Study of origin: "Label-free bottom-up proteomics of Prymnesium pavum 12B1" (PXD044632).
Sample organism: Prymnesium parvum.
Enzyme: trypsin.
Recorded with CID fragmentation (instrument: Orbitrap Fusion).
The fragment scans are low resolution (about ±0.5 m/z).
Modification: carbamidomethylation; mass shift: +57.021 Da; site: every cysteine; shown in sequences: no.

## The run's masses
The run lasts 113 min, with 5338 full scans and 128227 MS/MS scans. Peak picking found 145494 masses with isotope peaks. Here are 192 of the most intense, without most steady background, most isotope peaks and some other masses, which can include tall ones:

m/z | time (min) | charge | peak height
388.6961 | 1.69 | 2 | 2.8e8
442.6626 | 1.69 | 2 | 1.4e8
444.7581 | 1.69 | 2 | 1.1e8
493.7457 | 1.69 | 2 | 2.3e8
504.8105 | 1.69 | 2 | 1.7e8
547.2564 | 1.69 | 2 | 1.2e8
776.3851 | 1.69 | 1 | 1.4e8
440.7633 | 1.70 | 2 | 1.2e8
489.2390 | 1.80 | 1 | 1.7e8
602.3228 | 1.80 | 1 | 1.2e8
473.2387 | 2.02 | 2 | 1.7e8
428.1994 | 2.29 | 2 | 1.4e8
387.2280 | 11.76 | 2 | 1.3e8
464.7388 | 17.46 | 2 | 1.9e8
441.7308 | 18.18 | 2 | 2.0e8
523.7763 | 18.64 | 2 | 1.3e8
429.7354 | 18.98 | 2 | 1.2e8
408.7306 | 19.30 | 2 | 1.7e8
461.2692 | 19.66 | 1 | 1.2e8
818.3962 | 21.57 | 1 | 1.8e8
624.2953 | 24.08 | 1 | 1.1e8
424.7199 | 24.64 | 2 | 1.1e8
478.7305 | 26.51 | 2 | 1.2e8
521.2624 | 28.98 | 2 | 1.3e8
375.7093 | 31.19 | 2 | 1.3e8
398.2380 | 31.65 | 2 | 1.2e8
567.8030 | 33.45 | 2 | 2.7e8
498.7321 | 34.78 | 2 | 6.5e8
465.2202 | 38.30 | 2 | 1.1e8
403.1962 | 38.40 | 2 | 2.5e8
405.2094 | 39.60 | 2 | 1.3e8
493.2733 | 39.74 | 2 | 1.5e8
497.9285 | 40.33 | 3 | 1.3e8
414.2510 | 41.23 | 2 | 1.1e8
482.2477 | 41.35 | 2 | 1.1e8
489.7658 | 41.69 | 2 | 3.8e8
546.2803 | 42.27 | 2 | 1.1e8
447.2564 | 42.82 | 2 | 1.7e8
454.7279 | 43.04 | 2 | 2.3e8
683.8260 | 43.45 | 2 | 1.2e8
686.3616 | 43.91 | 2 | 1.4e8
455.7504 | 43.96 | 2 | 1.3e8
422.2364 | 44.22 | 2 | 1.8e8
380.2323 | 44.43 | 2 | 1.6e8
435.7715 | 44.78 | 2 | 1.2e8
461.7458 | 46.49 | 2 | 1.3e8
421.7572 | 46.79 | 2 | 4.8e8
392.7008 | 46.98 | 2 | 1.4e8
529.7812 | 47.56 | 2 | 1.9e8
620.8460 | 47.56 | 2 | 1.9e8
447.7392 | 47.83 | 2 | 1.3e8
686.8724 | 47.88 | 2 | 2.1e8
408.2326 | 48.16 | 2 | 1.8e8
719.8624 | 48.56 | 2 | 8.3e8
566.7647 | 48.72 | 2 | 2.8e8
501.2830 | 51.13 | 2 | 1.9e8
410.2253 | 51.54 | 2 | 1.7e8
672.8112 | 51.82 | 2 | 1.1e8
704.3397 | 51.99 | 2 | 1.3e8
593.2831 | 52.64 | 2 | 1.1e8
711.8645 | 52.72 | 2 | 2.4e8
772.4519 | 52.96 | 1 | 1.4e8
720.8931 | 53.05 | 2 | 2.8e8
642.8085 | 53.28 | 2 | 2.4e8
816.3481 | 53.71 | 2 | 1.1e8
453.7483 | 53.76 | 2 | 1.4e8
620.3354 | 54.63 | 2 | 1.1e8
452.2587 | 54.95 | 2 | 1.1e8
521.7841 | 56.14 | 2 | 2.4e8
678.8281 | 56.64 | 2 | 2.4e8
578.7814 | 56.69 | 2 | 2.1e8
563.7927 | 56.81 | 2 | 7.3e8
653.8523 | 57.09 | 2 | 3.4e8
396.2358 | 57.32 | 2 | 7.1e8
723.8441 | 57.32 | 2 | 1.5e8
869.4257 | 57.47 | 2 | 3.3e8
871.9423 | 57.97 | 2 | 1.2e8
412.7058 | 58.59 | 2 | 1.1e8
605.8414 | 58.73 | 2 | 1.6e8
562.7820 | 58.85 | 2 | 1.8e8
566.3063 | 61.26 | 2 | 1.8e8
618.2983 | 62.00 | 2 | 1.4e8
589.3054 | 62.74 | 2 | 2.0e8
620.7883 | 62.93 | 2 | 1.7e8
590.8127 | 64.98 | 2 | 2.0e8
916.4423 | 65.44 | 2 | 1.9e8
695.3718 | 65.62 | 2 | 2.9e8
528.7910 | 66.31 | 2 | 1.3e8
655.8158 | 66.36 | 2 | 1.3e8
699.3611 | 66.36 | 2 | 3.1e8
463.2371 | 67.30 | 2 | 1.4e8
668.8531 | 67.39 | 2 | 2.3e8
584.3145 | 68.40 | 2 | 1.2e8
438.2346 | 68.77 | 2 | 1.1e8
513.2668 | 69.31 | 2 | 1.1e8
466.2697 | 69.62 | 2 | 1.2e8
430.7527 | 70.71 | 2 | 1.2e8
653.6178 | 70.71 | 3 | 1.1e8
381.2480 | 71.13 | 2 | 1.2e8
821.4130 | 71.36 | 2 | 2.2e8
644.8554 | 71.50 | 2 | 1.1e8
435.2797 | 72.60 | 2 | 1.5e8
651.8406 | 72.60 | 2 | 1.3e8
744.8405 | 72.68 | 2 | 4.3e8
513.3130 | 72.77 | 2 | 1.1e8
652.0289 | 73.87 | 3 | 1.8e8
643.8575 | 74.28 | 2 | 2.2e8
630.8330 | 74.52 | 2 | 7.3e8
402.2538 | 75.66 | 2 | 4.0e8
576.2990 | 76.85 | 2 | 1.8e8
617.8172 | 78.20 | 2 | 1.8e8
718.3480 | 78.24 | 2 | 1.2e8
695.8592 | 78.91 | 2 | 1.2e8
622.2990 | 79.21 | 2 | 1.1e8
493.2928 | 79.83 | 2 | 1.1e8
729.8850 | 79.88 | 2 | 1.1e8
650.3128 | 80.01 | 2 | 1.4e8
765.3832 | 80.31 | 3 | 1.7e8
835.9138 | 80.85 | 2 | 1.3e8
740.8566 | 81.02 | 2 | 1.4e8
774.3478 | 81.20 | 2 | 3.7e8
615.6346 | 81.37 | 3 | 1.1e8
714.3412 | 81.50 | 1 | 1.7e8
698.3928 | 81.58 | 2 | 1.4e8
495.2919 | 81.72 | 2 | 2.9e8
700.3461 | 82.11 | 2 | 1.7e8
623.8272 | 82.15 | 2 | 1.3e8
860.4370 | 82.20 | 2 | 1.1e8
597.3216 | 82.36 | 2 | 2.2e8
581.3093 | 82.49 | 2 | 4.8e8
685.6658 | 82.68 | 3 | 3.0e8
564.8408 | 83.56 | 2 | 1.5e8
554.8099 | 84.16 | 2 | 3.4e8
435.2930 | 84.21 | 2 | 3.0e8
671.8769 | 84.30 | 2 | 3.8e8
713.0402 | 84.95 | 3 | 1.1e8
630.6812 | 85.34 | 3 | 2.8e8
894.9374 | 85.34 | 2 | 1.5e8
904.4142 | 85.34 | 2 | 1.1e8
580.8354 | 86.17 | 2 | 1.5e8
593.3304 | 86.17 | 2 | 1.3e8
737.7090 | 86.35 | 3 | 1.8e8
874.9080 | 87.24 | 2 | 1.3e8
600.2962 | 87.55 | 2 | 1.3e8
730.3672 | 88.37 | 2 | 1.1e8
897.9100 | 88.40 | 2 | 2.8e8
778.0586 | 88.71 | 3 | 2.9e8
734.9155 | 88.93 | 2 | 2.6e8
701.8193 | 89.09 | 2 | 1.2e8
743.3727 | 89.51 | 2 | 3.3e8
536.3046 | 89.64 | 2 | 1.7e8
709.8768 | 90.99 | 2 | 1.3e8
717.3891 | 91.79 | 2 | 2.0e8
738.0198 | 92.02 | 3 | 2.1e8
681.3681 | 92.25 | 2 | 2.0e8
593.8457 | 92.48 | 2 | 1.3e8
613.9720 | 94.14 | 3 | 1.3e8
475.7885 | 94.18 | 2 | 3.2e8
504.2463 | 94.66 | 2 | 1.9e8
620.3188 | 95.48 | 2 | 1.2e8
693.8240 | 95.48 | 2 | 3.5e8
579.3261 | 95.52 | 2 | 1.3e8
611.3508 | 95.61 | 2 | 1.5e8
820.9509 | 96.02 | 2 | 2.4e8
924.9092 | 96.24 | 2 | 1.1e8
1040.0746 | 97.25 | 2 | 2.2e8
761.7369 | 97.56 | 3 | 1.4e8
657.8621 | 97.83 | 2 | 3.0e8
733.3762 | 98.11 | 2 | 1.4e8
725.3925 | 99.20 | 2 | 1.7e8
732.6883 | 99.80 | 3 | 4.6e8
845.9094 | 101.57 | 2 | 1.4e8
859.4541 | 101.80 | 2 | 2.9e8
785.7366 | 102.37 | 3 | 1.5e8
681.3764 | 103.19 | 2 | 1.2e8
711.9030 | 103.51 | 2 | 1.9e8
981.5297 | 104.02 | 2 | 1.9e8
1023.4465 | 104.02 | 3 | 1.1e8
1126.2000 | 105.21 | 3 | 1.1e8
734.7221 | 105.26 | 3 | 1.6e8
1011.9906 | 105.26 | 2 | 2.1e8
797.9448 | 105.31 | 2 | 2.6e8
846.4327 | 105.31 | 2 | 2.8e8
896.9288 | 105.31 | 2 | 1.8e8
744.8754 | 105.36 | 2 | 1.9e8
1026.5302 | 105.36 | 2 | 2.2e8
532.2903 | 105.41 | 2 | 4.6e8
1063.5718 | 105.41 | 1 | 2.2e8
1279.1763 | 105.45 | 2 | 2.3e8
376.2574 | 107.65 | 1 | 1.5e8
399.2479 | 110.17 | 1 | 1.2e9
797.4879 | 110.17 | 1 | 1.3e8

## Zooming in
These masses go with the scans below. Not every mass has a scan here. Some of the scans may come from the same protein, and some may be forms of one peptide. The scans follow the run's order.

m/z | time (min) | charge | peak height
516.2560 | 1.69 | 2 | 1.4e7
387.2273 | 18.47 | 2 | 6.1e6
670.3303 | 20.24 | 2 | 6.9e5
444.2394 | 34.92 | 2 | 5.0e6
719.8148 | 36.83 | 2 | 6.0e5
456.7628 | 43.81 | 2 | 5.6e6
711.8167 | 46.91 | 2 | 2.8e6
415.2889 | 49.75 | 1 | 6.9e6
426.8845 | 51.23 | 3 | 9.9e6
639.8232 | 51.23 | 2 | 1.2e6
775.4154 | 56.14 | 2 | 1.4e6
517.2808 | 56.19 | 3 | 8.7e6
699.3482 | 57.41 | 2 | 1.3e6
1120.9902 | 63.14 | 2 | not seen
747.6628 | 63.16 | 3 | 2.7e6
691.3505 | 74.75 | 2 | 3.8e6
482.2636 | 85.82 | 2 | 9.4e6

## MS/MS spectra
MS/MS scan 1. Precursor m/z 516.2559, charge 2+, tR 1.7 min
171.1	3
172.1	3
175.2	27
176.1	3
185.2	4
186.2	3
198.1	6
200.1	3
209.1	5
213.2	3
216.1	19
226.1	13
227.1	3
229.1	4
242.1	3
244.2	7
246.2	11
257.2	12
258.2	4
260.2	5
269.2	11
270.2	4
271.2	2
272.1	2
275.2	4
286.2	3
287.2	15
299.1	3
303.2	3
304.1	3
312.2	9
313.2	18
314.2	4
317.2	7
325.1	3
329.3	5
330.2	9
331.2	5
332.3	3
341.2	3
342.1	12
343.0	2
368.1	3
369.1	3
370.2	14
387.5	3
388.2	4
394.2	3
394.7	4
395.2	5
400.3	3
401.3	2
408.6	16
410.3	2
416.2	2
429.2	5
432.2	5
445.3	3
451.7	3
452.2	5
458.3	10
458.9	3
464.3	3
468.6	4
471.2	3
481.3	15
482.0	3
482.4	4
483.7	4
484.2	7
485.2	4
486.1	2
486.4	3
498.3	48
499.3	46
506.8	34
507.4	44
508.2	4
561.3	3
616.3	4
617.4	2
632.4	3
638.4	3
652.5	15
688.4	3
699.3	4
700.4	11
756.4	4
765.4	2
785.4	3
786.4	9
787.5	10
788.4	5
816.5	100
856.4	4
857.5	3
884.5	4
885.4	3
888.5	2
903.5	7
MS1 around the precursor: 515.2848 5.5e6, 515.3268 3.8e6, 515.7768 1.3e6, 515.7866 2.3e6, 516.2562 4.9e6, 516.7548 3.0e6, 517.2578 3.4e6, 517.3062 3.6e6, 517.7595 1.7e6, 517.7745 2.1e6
Ion assignments: 175.2 y1, 198.1 b2-H2O, 216.1 b2, 246.2 y2, 313.2 b3, 400.3 b4, 408.6 y8++, 432.2 y4, 471.2 b5, 507.4 precursor-H2O++, 561.3 y5, 632.4 y6, 786.4 b8, 816.5 y8
First choice: SKPSAEGEAR, probability 90%
Source protein: phosphoenolpyruvate carboxylase (AB1Y20_013305, A0AB34IN59)

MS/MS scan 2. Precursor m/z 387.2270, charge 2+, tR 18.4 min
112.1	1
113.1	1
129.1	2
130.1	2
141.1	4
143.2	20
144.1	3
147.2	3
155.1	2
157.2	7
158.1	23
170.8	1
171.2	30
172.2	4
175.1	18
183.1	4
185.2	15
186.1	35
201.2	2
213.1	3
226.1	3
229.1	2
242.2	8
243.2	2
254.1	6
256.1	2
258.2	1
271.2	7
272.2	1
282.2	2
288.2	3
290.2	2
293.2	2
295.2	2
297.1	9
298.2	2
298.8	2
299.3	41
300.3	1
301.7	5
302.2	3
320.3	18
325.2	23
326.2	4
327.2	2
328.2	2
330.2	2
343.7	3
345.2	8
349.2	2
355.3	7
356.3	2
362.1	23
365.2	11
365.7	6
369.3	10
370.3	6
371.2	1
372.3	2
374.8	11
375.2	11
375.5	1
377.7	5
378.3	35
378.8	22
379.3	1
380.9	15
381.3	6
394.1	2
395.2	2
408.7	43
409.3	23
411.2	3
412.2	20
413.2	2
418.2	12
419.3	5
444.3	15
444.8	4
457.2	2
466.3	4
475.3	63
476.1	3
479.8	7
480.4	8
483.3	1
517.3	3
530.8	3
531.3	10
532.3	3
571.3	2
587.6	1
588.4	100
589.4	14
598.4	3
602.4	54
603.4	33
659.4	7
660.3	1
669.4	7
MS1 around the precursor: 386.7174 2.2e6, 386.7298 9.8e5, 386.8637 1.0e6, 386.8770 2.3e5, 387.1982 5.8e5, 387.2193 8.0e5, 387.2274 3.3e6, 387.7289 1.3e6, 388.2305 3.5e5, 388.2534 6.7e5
Ion assignments: 147.2 y1, 158.1 a2, 186.1 b2, 271.2 a3, 299.3 b3, 345.2 y3-NH3, 362.1 y3, 378.3 precursor-H2O++, 412.2 b4, 413.2 b4 M+1, 475.3 y4, 476.1 y4 M+1, 588.4 y5, 589.4 y5 M+1, 659.4 y6, 660.3 y6 M+1
First choice: NALISQK, probability 75%
Source protein: phosphoenolpyruvate carboxylase (AB1Y20_013305, A0AB34IN59), if the peptide is right

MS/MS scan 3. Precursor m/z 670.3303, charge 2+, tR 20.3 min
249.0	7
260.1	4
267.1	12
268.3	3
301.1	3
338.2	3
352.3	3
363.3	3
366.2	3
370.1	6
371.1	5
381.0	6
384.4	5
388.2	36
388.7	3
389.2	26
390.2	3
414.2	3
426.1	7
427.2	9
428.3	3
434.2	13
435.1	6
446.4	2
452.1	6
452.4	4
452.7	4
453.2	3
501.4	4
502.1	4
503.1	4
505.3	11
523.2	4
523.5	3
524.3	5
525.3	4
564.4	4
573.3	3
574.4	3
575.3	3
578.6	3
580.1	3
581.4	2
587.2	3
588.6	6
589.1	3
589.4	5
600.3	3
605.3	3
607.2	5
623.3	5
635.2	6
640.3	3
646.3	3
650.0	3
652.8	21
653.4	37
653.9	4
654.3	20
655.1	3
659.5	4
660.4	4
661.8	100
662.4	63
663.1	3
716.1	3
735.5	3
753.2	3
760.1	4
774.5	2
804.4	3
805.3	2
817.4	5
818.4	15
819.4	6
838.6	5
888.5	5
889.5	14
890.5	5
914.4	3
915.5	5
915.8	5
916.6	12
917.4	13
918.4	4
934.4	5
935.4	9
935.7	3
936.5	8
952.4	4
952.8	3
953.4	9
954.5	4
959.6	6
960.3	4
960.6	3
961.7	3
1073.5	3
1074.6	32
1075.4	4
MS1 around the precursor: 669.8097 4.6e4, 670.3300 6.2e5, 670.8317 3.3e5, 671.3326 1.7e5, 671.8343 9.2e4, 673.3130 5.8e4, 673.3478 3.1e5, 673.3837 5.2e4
Ion assignments: 249.0 b2-H2O, 267.1 b2, 388.2 y4, 434.2 b4-H2O, 452.1 b4, 501.4 y5, 505.3 b5-H2O, 523.2 b5, 817.4 y9, 888.5 y10, 934.4 b10-H2O, 935.4 b10-NH3, 952.4 b10, 959.6 y11, 1073.5 y12
First choice: EHNAAGTASIPSGK, probability 99%
Source protein: phosphoenolpyruvate carboxylase (AB1Y20_013305, A0AB34IN59)

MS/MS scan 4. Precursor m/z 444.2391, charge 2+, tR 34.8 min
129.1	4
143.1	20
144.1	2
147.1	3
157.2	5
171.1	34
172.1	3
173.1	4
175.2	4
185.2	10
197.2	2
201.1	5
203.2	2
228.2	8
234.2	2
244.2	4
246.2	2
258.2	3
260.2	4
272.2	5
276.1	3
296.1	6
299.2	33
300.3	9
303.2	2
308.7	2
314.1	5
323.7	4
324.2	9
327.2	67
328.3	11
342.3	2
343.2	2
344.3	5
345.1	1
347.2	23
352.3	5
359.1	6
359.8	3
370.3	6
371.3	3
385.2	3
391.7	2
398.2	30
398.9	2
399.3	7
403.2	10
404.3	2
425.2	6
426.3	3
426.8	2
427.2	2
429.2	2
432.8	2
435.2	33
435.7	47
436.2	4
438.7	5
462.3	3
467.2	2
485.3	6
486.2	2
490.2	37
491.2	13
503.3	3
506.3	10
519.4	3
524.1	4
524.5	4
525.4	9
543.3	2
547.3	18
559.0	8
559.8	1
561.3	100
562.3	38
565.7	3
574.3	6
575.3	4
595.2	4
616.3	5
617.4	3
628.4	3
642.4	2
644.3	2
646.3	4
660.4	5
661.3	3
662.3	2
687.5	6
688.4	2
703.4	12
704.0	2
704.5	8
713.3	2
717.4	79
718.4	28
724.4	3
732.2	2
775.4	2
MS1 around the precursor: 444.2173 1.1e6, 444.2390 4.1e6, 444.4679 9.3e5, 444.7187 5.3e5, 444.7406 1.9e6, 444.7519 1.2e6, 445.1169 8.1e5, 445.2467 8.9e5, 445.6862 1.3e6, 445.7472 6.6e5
Ion assignments: 143.1 a2, 171.1 b2, 175.2 y1, 228.2 b3, 327.2 b4, 398.2 b5, 403.2 y3, 404.3 y3 M+1, 435.2 precursor-H2O++, 485.3 b6, 486.2 b6 M+1, 490.2 y4, 491.2 y4 M+1, 561.3 y5, 562.3 y5 M+1, 642.4 y6-H2O, 660.4 y6, 713.3 b8, 717.4 y7, 718.4 y7 M+1
First choice: AVGVASPMR, probability 99%
Source protein: phosphoenolpyruvate carboxylase (AB1Y20_013305, A0AB34IN59)

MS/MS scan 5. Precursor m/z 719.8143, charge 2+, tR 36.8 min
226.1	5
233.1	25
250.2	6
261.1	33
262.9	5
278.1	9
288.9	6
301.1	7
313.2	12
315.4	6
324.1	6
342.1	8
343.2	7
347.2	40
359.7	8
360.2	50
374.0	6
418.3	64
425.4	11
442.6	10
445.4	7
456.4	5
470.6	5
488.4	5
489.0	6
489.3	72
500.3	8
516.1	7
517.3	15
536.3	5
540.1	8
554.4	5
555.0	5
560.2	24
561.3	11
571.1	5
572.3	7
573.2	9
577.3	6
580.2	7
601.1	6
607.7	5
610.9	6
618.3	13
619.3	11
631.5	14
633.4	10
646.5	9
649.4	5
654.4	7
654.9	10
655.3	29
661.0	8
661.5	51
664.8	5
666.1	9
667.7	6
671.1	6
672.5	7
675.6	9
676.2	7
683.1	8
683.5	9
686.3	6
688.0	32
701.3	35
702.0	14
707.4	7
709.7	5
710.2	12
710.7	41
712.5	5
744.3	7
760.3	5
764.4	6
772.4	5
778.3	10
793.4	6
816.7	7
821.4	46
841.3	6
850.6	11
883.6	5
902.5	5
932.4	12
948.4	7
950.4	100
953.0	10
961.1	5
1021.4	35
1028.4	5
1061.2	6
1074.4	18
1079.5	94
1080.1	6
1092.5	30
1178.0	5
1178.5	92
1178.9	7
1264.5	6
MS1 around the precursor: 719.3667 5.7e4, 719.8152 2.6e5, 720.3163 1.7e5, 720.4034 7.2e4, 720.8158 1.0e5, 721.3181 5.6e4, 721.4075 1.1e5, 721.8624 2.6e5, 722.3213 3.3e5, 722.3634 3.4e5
Ion assignments: 233.1 a2, 261.1 b2, 347.2 y3, 360.2 b3, 418.3 y4, 489.3 y5 or b4, 560.2 y6, 561.3 y6 M+1, 618.3 b5, 646.5 y12++, 661.5 y7, 710.7 precursor-H2O++, 760.3 b6-H2O, 778.3 b6, 821.4 y8, 932.4 b8-H2O or y9-H2O, 950.4 y9, 1021.4 b9, 1074.4 b10-H2O, 1079.5 y10, 1092.5 b10, 1178.5 y11, 1264.5 b12
First choice: M[+15.9949]IVEECTAAAGDR, probability 99%
Source protein: phosphoenolpyruvate carboxylase (AB1Y20_013305, A0AB34IN59)

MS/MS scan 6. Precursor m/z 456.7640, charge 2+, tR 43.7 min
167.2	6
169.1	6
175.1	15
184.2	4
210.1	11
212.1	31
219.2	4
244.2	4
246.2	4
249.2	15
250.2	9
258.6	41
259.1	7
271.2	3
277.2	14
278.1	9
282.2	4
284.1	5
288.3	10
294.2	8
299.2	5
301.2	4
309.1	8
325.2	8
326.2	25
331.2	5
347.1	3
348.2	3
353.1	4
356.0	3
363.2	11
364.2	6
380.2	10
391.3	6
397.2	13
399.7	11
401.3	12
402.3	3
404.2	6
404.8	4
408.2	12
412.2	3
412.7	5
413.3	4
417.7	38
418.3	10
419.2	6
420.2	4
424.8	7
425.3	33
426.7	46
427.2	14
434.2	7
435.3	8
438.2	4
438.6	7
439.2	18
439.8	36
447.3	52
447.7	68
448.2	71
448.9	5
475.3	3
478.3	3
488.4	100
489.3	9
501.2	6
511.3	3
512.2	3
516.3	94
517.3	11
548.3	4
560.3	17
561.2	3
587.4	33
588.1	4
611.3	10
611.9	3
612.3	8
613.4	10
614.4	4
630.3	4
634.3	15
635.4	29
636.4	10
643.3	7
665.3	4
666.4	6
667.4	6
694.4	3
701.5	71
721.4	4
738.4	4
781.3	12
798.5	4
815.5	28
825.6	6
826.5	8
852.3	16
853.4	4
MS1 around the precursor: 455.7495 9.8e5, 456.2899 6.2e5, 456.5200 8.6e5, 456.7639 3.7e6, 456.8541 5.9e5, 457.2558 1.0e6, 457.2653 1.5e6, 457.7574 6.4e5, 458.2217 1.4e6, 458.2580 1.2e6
Ion assignments: 175.1 y1, 184.2 a2, 212.1 b2, 271.2 y2-NH3, 288.3 y2, 309.1 b3-NH3, 326.2 b3, 401.3 y3, 402.3 y3 M+1, 408.2 b4-NH3 or y7++, 425.3 b4, 448.2 precursor-H2O++, 488.4 y4, 489.3 y4 M+1, 587.4 y5, 701.5 y6, 721.4 b7-NH3, 738.4 b7, 798.5 y7-NH3, 815.5 y7
First choice: PNNVSLLR, probability 99%
Source protein: phosphoenolpyruvate carboxylase (AB1Y20_013305, A0AB34IN59)

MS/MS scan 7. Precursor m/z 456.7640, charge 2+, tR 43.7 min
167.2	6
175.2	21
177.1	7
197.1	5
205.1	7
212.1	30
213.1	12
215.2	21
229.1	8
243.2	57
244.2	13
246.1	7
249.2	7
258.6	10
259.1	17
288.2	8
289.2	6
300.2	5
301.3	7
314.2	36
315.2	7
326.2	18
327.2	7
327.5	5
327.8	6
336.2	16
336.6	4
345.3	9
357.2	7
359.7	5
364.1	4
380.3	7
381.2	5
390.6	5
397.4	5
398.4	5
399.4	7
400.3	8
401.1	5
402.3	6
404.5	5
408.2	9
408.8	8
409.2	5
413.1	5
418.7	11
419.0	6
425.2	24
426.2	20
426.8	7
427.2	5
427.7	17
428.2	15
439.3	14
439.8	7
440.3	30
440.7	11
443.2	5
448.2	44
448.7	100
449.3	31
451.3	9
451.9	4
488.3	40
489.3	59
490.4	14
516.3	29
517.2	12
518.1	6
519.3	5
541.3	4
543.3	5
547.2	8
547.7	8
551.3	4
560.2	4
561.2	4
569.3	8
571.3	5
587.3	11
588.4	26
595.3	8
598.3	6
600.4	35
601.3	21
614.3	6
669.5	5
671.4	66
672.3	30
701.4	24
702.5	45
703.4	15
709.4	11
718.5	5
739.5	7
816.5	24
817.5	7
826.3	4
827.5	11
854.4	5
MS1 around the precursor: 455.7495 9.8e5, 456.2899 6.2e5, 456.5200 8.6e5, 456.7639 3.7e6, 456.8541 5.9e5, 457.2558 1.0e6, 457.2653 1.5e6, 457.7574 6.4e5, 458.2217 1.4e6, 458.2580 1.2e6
The same precursor as scan 6 and at about the same time. The peaks in common include scan 6's b2, b3, b4, y1, y2, y4, y5 and y6.
Ion assignments: 175.2 y1, 212.1 b2, 288.2 y2, 326.2 b3, 408.2 b4-NH3 or y7++, 425.2 b4, 448.2 precursor-H2O++, 448.7 precursor-NH3++, 488.3 y4, 587.3 y5, 701.4 y6
First choice: PNNVSLLR, probability 90%
Source protein: phosphoenolpyruvate carboxylase (AB1Y20_013305, A0AB34IN59)

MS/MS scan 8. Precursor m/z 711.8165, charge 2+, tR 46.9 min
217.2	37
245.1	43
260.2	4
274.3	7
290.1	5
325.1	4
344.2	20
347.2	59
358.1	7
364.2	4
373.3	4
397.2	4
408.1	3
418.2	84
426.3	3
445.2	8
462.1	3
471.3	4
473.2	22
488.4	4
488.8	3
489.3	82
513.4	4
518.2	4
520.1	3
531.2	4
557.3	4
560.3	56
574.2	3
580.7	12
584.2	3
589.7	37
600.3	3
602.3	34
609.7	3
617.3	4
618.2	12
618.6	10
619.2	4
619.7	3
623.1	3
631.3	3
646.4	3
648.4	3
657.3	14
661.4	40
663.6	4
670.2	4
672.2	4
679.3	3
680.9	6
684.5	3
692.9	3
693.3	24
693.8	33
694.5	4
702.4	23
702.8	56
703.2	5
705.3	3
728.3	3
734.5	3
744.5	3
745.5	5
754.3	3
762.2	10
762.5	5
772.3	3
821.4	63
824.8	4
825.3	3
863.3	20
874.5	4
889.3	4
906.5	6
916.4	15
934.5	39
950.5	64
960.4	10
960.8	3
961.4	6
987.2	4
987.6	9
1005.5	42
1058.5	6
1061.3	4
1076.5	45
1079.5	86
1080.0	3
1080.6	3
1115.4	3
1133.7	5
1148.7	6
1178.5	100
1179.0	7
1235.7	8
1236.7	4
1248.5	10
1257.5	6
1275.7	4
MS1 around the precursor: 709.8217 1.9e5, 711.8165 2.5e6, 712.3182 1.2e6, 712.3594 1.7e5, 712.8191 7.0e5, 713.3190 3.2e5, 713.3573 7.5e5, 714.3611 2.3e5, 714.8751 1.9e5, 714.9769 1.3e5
Against scan 5, this peptide measures about 16.00 Da lighter. The peaks in common include that scan's y3, y4, y6, y7, y8, y9, y10 and y11. Moved by the same mass: scan 5's b2 to 245.1, b3 to 344.2, b5 to 602.3, b6 to 762.2, b9 to 1005.5.
Ion assignments: 217.2 a2, 245.1 b2, 290.1 y2, 344.2 b3, 347.2 y3, 418.2 y4, 445.2 a4, 471.3 y5-H2O, 473.2 b4, 489.3 y5, 560.3 y6, 580.7 y11-H2O++, 589.7 y11++, 602.3 b5, 661.4 y7, 702.8 precursor-H2O++, 762.2 b6, 821.4 y8, 863.3 b7, 906.5 a8, 916.4 b8-H2O, 934.5 b8, 950.5 y9, 1005.5 b9, 1058.5 b10-H2O, 1076.5 b10, 1079.5 y10, 1178.5 y11, 1248.5 b12
First choice: MIVEECTAAAGDR, probability 99%
Source protein: phosphoenolpyruvate carboxylase (AB1Y20_013305, A0AB34IN59)

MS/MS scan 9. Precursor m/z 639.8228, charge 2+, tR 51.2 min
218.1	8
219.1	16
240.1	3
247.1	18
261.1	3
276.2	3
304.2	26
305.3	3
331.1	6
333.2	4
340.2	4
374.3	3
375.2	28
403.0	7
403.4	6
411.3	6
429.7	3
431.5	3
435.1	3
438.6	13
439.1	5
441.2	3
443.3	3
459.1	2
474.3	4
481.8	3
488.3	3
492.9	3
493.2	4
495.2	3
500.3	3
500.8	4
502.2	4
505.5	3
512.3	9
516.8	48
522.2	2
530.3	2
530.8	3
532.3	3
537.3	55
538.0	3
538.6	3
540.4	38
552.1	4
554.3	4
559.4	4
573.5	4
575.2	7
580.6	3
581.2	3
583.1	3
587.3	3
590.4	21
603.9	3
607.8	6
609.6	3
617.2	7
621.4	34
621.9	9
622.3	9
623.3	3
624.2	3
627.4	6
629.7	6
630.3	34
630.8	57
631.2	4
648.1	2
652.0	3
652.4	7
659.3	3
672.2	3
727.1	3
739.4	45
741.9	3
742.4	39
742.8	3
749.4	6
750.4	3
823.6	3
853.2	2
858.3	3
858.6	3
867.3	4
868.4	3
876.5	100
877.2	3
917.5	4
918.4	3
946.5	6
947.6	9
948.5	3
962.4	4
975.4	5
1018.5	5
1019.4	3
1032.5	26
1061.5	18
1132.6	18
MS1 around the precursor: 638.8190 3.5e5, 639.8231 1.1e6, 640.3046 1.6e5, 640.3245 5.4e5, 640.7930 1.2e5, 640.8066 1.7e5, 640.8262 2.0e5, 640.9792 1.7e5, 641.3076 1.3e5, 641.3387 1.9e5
Ion assignments: 218.1 y2, 219.1 a2, 247.1 b2, 276.2 a3, 304.2 b3, 374.3 y4, 375.2 a4, 438.6 y8++, 512.3 a5, 516.8 y10++, 537.3 y5, 540.4 b5, 590.4 y11++, 627.4 b6, 630.8 precursor-H2O++, 652.4 y6, 739.4 y7, 742.4 b7, 876.5 y8, 962.4 b9, 975.4 y9, 1032.5 y10, 1061.5 b10, 1132.6 b11
First choice: VFGVHSDYGVAK, probability 99%
Source protein: phosphoenolpyruvate carboxylase (AB1Y20_013305, A0AB34IN59)

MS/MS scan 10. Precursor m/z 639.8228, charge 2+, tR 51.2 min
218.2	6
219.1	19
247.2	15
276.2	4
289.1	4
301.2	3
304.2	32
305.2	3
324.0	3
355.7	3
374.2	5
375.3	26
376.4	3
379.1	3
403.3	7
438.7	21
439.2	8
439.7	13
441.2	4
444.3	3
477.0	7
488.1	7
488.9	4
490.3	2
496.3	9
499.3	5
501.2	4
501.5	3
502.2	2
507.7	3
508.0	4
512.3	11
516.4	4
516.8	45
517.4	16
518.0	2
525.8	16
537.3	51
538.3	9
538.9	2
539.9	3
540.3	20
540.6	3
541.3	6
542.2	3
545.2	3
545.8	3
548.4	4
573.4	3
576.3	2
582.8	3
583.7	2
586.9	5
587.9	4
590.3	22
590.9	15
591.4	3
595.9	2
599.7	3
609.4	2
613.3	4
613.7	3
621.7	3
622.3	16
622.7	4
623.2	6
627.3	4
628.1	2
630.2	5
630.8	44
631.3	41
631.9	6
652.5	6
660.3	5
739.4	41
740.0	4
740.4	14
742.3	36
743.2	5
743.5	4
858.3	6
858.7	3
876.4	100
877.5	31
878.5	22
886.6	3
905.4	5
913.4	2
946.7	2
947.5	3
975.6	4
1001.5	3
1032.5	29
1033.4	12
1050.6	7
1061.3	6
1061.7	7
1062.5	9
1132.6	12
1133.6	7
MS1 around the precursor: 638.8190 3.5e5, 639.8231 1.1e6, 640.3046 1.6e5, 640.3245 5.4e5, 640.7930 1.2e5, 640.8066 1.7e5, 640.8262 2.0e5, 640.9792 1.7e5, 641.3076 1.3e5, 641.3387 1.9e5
The same precursor as scan 9 and at about the same time. Shared peaks include that scan's y5, y7, y8, y8++, y9, y10, y10++ and y11++.
Ion assignments: 218.2 y2, 219.1 a2, 247.2 b2, 276.2 a3, 304.2 b3, 374.2 y4, 375.3 a4, 403.3 b4, 438.7 y8++, 512.3 a5, 516.8 y10++, 537.3 y5, 538.3 y5 M+1, 540.3 b5, 590.3 y11++, 609.4 b6-H2O, 627.3 b6, 630.8 precursor-H2O++, 739.4 y7, 742.3 b7, 743.2 b7 M+1, 876.4 y8, 877.5 y8 M+1, 905.4 b8, 975.6 y9, 1032.5 y10, 1033.4 y10 M+1, 1132.6 b11, 1133.6 b11 M+1
First choice: VFGVHSDYGVAK, probability 99%
Source protein: phosphoenolpyruvate carboxylase (AB1Y20_013305, A0AB34IN59)

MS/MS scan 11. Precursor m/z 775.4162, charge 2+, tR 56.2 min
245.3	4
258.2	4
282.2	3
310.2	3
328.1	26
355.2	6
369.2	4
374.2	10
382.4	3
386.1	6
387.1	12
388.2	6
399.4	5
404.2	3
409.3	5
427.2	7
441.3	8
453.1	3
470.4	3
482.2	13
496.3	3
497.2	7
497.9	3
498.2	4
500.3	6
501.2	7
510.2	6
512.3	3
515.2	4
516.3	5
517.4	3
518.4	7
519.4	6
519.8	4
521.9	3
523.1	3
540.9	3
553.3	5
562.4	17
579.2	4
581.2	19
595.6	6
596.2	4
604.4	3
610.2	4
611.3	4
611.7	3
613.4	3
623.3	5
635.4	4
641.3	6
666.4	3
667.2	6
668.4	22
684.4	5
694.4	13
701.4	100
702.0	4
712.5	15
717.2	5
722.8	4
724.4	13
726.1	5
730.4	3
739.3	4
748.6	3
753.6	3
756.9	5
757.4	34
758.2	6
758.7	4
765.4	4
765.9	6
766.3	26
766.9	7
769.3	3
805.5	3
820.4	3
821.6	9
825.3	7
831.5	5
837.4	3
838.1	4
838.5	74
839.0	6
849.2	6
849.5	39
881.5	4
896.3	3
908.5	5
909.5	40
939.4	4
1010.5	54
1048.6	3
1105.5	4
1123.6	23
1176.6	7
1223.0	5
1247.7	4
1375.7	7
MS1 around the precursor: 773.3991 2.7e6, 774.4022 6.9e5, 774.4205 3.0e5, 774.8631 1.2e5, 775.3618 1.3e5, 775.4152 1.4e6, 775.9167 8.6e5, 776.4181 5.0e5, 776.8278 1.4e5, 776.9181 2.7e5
Ion assignments: 310.2 b3-H2O, 328.1 b3, 374.2 y3, 409.3 b4-H2O, 427.2 b4, 512.3 a5, 562.4 y10++, 604.4 y5, 613.4 a6, 668.4 y12++, 694.4 b7-H2O, 701.4 y6, 712.5 b7, 766.3 precursor-H2O++, 820.4 y7-H2O, 831.5 b8-H2O, 838.5 y7, 849.5 b8, 909.5 y8, 1010.5 y9, 1123.6 y10, 1176.6 b11, 1247.7 b12, 1375.7 b13
First choice: VDLVLTAHPTEAQR, probability 99%
Source protein: phosphoenolpyruvate carboxylase (AB1Y20_013305, A0AB34IN59)

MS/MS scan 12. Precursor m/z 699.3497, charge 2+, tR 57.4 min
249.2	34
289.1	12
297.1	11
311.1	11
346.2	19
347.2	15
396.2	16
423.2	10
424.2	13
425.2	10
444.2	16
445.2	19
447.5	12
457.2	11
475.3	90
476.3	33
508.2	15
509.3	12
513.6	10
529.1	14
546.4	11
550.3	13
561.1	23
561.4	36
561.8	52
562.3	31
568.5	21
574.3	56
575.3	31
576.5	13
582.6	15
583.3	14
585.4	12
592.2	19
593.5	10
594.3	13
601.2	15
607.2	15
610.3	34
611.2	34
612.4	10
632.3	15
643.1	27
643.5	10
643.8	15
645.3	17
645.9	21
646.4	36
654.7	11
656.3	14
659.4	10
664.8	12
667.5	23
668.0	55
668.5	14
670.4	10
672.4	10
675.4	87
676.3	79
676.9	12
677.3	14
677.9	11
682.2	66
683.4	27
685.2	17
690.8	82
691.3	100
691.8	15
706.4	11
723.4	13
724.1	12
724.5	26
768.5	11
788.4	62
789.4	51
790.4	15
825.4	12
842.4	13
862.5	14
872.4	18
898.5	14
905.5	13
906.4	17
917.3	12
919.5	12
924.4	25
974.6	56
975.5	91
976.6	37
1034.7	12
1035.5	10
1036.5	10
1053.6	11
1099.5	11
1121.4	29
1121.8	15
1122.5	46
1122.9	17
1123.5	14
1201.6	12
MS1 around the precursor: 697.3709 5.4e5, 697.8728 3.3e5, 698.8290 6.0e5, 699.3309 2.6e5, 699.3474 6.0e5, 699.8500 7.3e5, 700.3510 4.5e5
Ion assignments: 249.2 a2, 346.2 y3, 396.2 a3, 424.2 b3, 457.2 y4-H2O, 475.3 y4, 476.3 y4 M+1, 561.8 y10++, 574.3 y5, 592.2 b5-H2O, 610.3 b5, 675.4 y6, 691.3 precursor-NH3++, 723.4 b6, 788.4 y7, 905.5 b8-H2O, 974.6 y9, 1121.4 y10
First choice: LYM[+15.9949]GEITVEQAK, probability 99%
Source protein: phosphoenolpyruvate carboxylase (AB1Y20_013305, A0AB34IN59)

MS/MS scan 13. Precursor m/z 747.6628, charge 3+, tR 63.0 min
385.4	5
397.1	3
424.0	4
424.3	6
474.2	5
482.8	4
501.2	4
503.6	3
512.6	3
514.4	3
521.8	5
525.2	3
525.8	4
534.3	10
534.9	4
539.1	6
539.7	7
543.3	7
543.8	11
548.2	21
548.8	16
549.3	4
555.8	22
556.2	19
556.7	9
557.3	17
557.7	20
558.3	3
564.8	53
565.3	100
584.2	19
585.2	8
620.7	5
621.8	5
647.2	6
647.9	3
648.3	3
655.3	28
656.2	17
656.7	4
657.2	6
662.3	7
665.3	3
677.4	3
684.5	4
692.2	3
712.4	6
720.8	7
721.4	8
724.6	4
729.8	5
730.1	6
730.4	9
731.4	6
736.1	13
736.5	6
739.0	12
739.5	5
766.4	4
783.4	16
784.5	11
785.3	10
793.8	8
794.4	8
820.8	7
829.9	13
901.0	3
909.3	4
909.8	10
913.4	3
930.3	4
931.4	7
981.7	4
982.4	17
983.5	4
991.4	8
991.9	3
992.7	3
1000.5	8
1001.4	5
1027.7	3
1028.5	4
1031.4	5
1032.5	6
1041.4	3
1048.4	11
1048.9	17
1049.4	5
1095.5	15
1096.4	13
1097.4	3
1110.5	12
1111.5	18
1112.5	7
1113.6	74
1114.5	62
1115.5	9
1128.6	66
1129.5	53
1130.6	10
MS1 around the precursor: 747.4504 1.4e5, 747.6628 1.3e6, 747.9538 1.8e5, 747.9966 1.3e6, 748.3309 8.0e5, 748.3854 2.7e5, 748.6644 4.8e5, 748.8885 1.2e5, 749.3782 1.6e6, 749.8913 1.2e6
Ion assignments: 424.3 y3, 564.8 y9++, 584.2 y4, 585.2 y4 M+1, 655.3 y5, 766.4 y6-NH3, 783.4 y6, 1000.5 b11, 1001.4 b11 M+1, 1031.4 y8, 1095.5 b12-H2O, 1110.5 y9-H2O, 1111.5 y9-NH3, 1112.5 y9-NH3 M+1, 1113.6 b12, 1114.5 b12 M+1, 1128.6 y9, 1129.5 y9 M+1
First choice: ADASSAHEGSSLPTFQACYNK, probability 99%
Source protein: phosphoenolpyruvate carboxylase (AB1Y20_013305, A0AB34IN59)

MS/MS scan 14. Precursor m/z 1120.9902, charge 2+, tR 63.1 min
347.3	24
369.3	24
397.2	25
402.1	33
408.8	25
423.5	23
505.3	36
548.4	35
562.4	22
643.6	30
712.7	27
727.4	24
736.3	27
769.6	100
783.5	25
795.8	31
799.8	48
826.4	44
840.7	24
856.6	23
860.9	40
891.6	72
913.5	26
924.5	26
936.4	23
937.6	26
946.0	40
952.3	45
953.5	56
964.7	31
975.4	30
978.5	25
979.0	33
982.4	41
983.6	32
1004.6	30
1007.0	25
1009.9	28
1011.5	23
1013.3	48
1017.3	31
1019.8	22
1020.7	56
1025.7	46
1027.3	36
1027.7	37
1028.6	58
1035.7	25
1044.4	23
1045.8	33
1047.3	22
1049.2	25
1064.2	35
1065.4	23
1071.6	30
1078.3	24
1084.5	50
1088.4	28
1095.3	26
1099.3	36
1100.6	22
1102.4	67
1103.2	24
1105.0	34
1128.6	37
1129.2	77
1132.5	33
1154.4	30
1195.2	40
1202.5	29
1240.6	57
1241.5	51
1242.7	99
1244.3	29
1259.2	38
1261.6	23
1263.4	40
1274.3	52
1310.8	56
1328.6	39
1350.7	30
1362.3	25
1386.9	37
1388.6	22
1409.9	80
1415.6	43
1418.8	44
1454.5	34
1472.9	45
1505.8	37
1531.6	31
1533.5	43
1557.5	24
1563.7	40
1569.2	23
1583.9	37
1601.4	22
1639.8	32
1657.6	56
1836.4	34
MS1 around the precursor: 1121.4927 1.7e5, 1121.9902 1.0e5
Ion assignments: 783.5 y6, 826.4 b9, 1128.6 y9, 1328.6 y11, 1415.6 y12, 1472.9 y13, 1657.6 b17
First choice: ADASSAHEGSSLPTFQACYNK, probability 90%
Source protein: phosphoenolpyruvate carboxylase (AB1Y20_013305, A0AB34IN59)

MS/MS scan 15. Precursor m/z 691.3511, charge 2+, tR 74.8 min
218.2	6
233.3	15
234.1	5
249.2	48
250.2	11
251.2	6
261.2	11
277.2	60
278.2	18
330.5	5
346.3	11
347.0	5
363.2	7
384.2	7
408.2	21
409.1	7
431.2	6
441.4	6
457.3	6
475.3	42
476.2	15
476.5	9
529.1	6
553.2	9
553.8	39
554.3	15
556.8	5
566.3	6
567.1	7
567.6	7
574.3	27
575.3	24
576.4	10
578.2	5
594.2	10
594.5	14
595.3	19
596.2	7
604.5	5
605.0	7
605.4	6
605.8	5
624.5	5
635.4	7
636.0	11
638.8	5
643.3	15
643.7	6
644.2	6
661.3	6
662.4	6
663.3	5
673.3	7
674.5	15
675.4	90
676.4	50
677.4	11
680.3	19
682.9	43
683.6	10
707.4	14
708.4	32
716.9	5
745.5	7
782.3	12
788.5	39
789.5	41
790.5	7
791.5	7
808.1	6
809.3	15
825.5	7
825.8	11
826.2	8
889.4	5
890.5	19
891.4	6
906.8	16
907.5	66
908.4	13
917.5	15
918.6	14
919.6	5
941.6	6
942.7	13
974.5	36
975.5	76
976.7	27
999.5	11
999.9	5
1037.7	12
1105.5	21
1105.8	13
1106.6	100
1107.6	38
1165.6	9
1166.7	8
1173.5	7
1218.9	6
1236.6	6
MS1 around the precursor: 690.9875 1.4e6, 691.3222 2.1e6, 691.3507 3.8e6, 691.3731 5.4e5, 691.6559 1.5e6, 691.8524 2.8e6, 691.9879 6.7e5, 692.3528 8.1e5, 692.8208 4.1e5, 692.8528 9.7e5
Relative to scan 12, the neutral mass is about 16.00 Da lighter. Recurring here: scan 12's y3, y4, y5, y6, y7 and y9. Moved by the same mass: scan 12's b3 to 408.2, b5 to 594.2, b6 to 707.4, y10 to 1105.5.
Ion assignments: 218.2 y2, 249.2 a2, 277.2 b2, 346.3 y3, 408.2 b3, 409.1 b3 M+1, 457.3 y4-H2O, 475.3 y4, 476.2 y4 M+1, 553.2 y10++, 566.3 a5, 574.3 y5, 594.2 b5, 675.4 y6, 676.4 y6 M+1, 707.4 b6, 788.5 y7, 907.5 b8, 908.4 b8 M+1, 917.5 y8, 974.5 y9, 1105.5 y10
First choice: LYMGEITVEQAK, probability 99%
Source protein: phosphoenolpyruvate carboxylase (AB1Y20_013305, A0AB34IN59)

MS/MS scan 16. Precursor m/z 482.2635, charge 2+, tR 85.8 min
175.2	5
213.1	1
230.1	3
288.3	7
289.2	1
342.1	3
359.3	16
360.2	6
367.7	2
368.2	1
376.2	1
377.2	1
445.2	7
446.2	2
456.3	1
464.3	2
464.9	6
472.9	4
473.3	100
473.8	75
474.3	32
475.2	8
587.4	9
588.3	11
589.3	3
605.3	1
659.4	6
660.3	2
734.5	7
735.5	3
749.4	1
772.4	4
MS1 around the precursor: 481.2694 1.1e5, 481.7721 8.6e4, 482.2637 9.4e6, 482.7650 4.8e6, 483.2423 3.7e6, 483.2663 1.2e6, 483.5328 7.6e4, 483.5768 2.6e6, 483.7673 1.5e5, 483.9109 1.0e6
Ion assignments: 175.2 y1, 213.1 b2-NH3, 230.1 b2, 288.3 y2, 359.3 y3, 367.7 y6++, 456.3 y4-H2O, 473.3 precursor-H2O++, 474.3 y4, 475.2 y4 M+1, 587.4 y5, 588.3 b5-NH3, 589.3 b5-NH3 M+1, 605.3 b5, 659.4 b6-NH3, 660.3 b6-NH3 M+1, 734.5 y6, 735.5 y6 M+1, 772.4 b7-NH3
First choice: QTFLDALR, probability 99%
Source protein: phosphoenolpyruvate carboxylase (AB1Y20_013305, A0AB34IN59)

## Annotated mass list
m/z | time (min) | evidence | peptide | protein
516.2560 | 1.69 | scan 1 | SKPSAEGEAR | phosphoenolpyruvate carboxylase (A0AB34IN59)
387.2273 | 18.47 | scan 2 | NALISQK (uncertain) | phosphoenolpyruvate carboxylase (A0AB34IN59), if the peptide is right
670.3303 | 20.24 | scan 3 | EHNAAGTASIPSGK | phosphoenolpyruvate carboxylase (A0AB34IN59)
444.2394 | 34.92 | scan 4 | AVGVASPMR | phosphoenolpyruvate carboxylase (A0AB34IN59)
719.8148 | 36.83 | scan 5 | M[+15.9949]IVEECTAAAGDR | phosphoenolpyruvate carboxylase (A0AB34IN59)
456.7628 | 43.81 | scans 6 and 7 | PNNVSLLR | phosphoenolpyruvate carboxylase (A0AB34IN59)
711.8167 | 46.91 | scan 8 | MIVEECTAAAGDR | phosphoenolpyruvate carboxylase (A0AB34IN59)
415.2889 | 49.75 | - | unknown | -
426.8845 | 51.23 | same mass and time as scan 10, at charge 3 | VFGVHSDYGVAK | phosphoenolpyruvate carboxylase (A0AB34IN59)
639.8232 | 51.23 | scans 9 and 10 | VFGVHSDYGVAK | phosphoenolpyruvate carboxylase (A0AB34IN59)
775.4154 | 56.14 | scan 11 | VDLVLTAHPTEAQR | phosphoenolpyruvate carboxylase (A0AB34IN59)
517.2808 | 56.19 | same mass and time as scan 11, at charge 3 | VDLVLTAHPTEAQR | phosphoenolpyruvate carboxylase (A0AB34IN59)
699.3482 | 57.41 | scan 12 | LYM[+15.9949]GEITVEQAK | phosphoenolpyruvate carboxylase (A0AB34IN59)
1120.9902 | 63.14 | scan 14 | ADASSAHEGSSLPTFQACYNK | phosphoenolpyruvate carboxylase (A0AB34IN59)
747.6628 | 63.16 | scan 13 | ADASSAHEGSSLPTFQACYNK | phosphoenolpyruvate carboxylase (A0AB34IN59)
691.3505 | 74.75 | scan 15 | LYMGEITVEQAK | phosphoenolpyruvate carboxylase (A0AB34IN59)
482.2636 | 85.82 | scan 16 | QTFLDALR | phosphoenolpyruvate carboxylase (A0AB34IN59)

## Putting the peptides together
- Scans 1, 3, 4, 5, 6, 7, 8, 9, 10, 11, 12, 13, 14, 15 and 16: 10 peptides of phosphoenolpyruvate carboxylase (AB1Y20_013305, A0AB34IN59). These scans cover residues 2-31, 111-131, 151-164, 216-225, 324-336, 344-355, 388-399 and 551-559 of its 947 residues. Scan 2 may belong here too.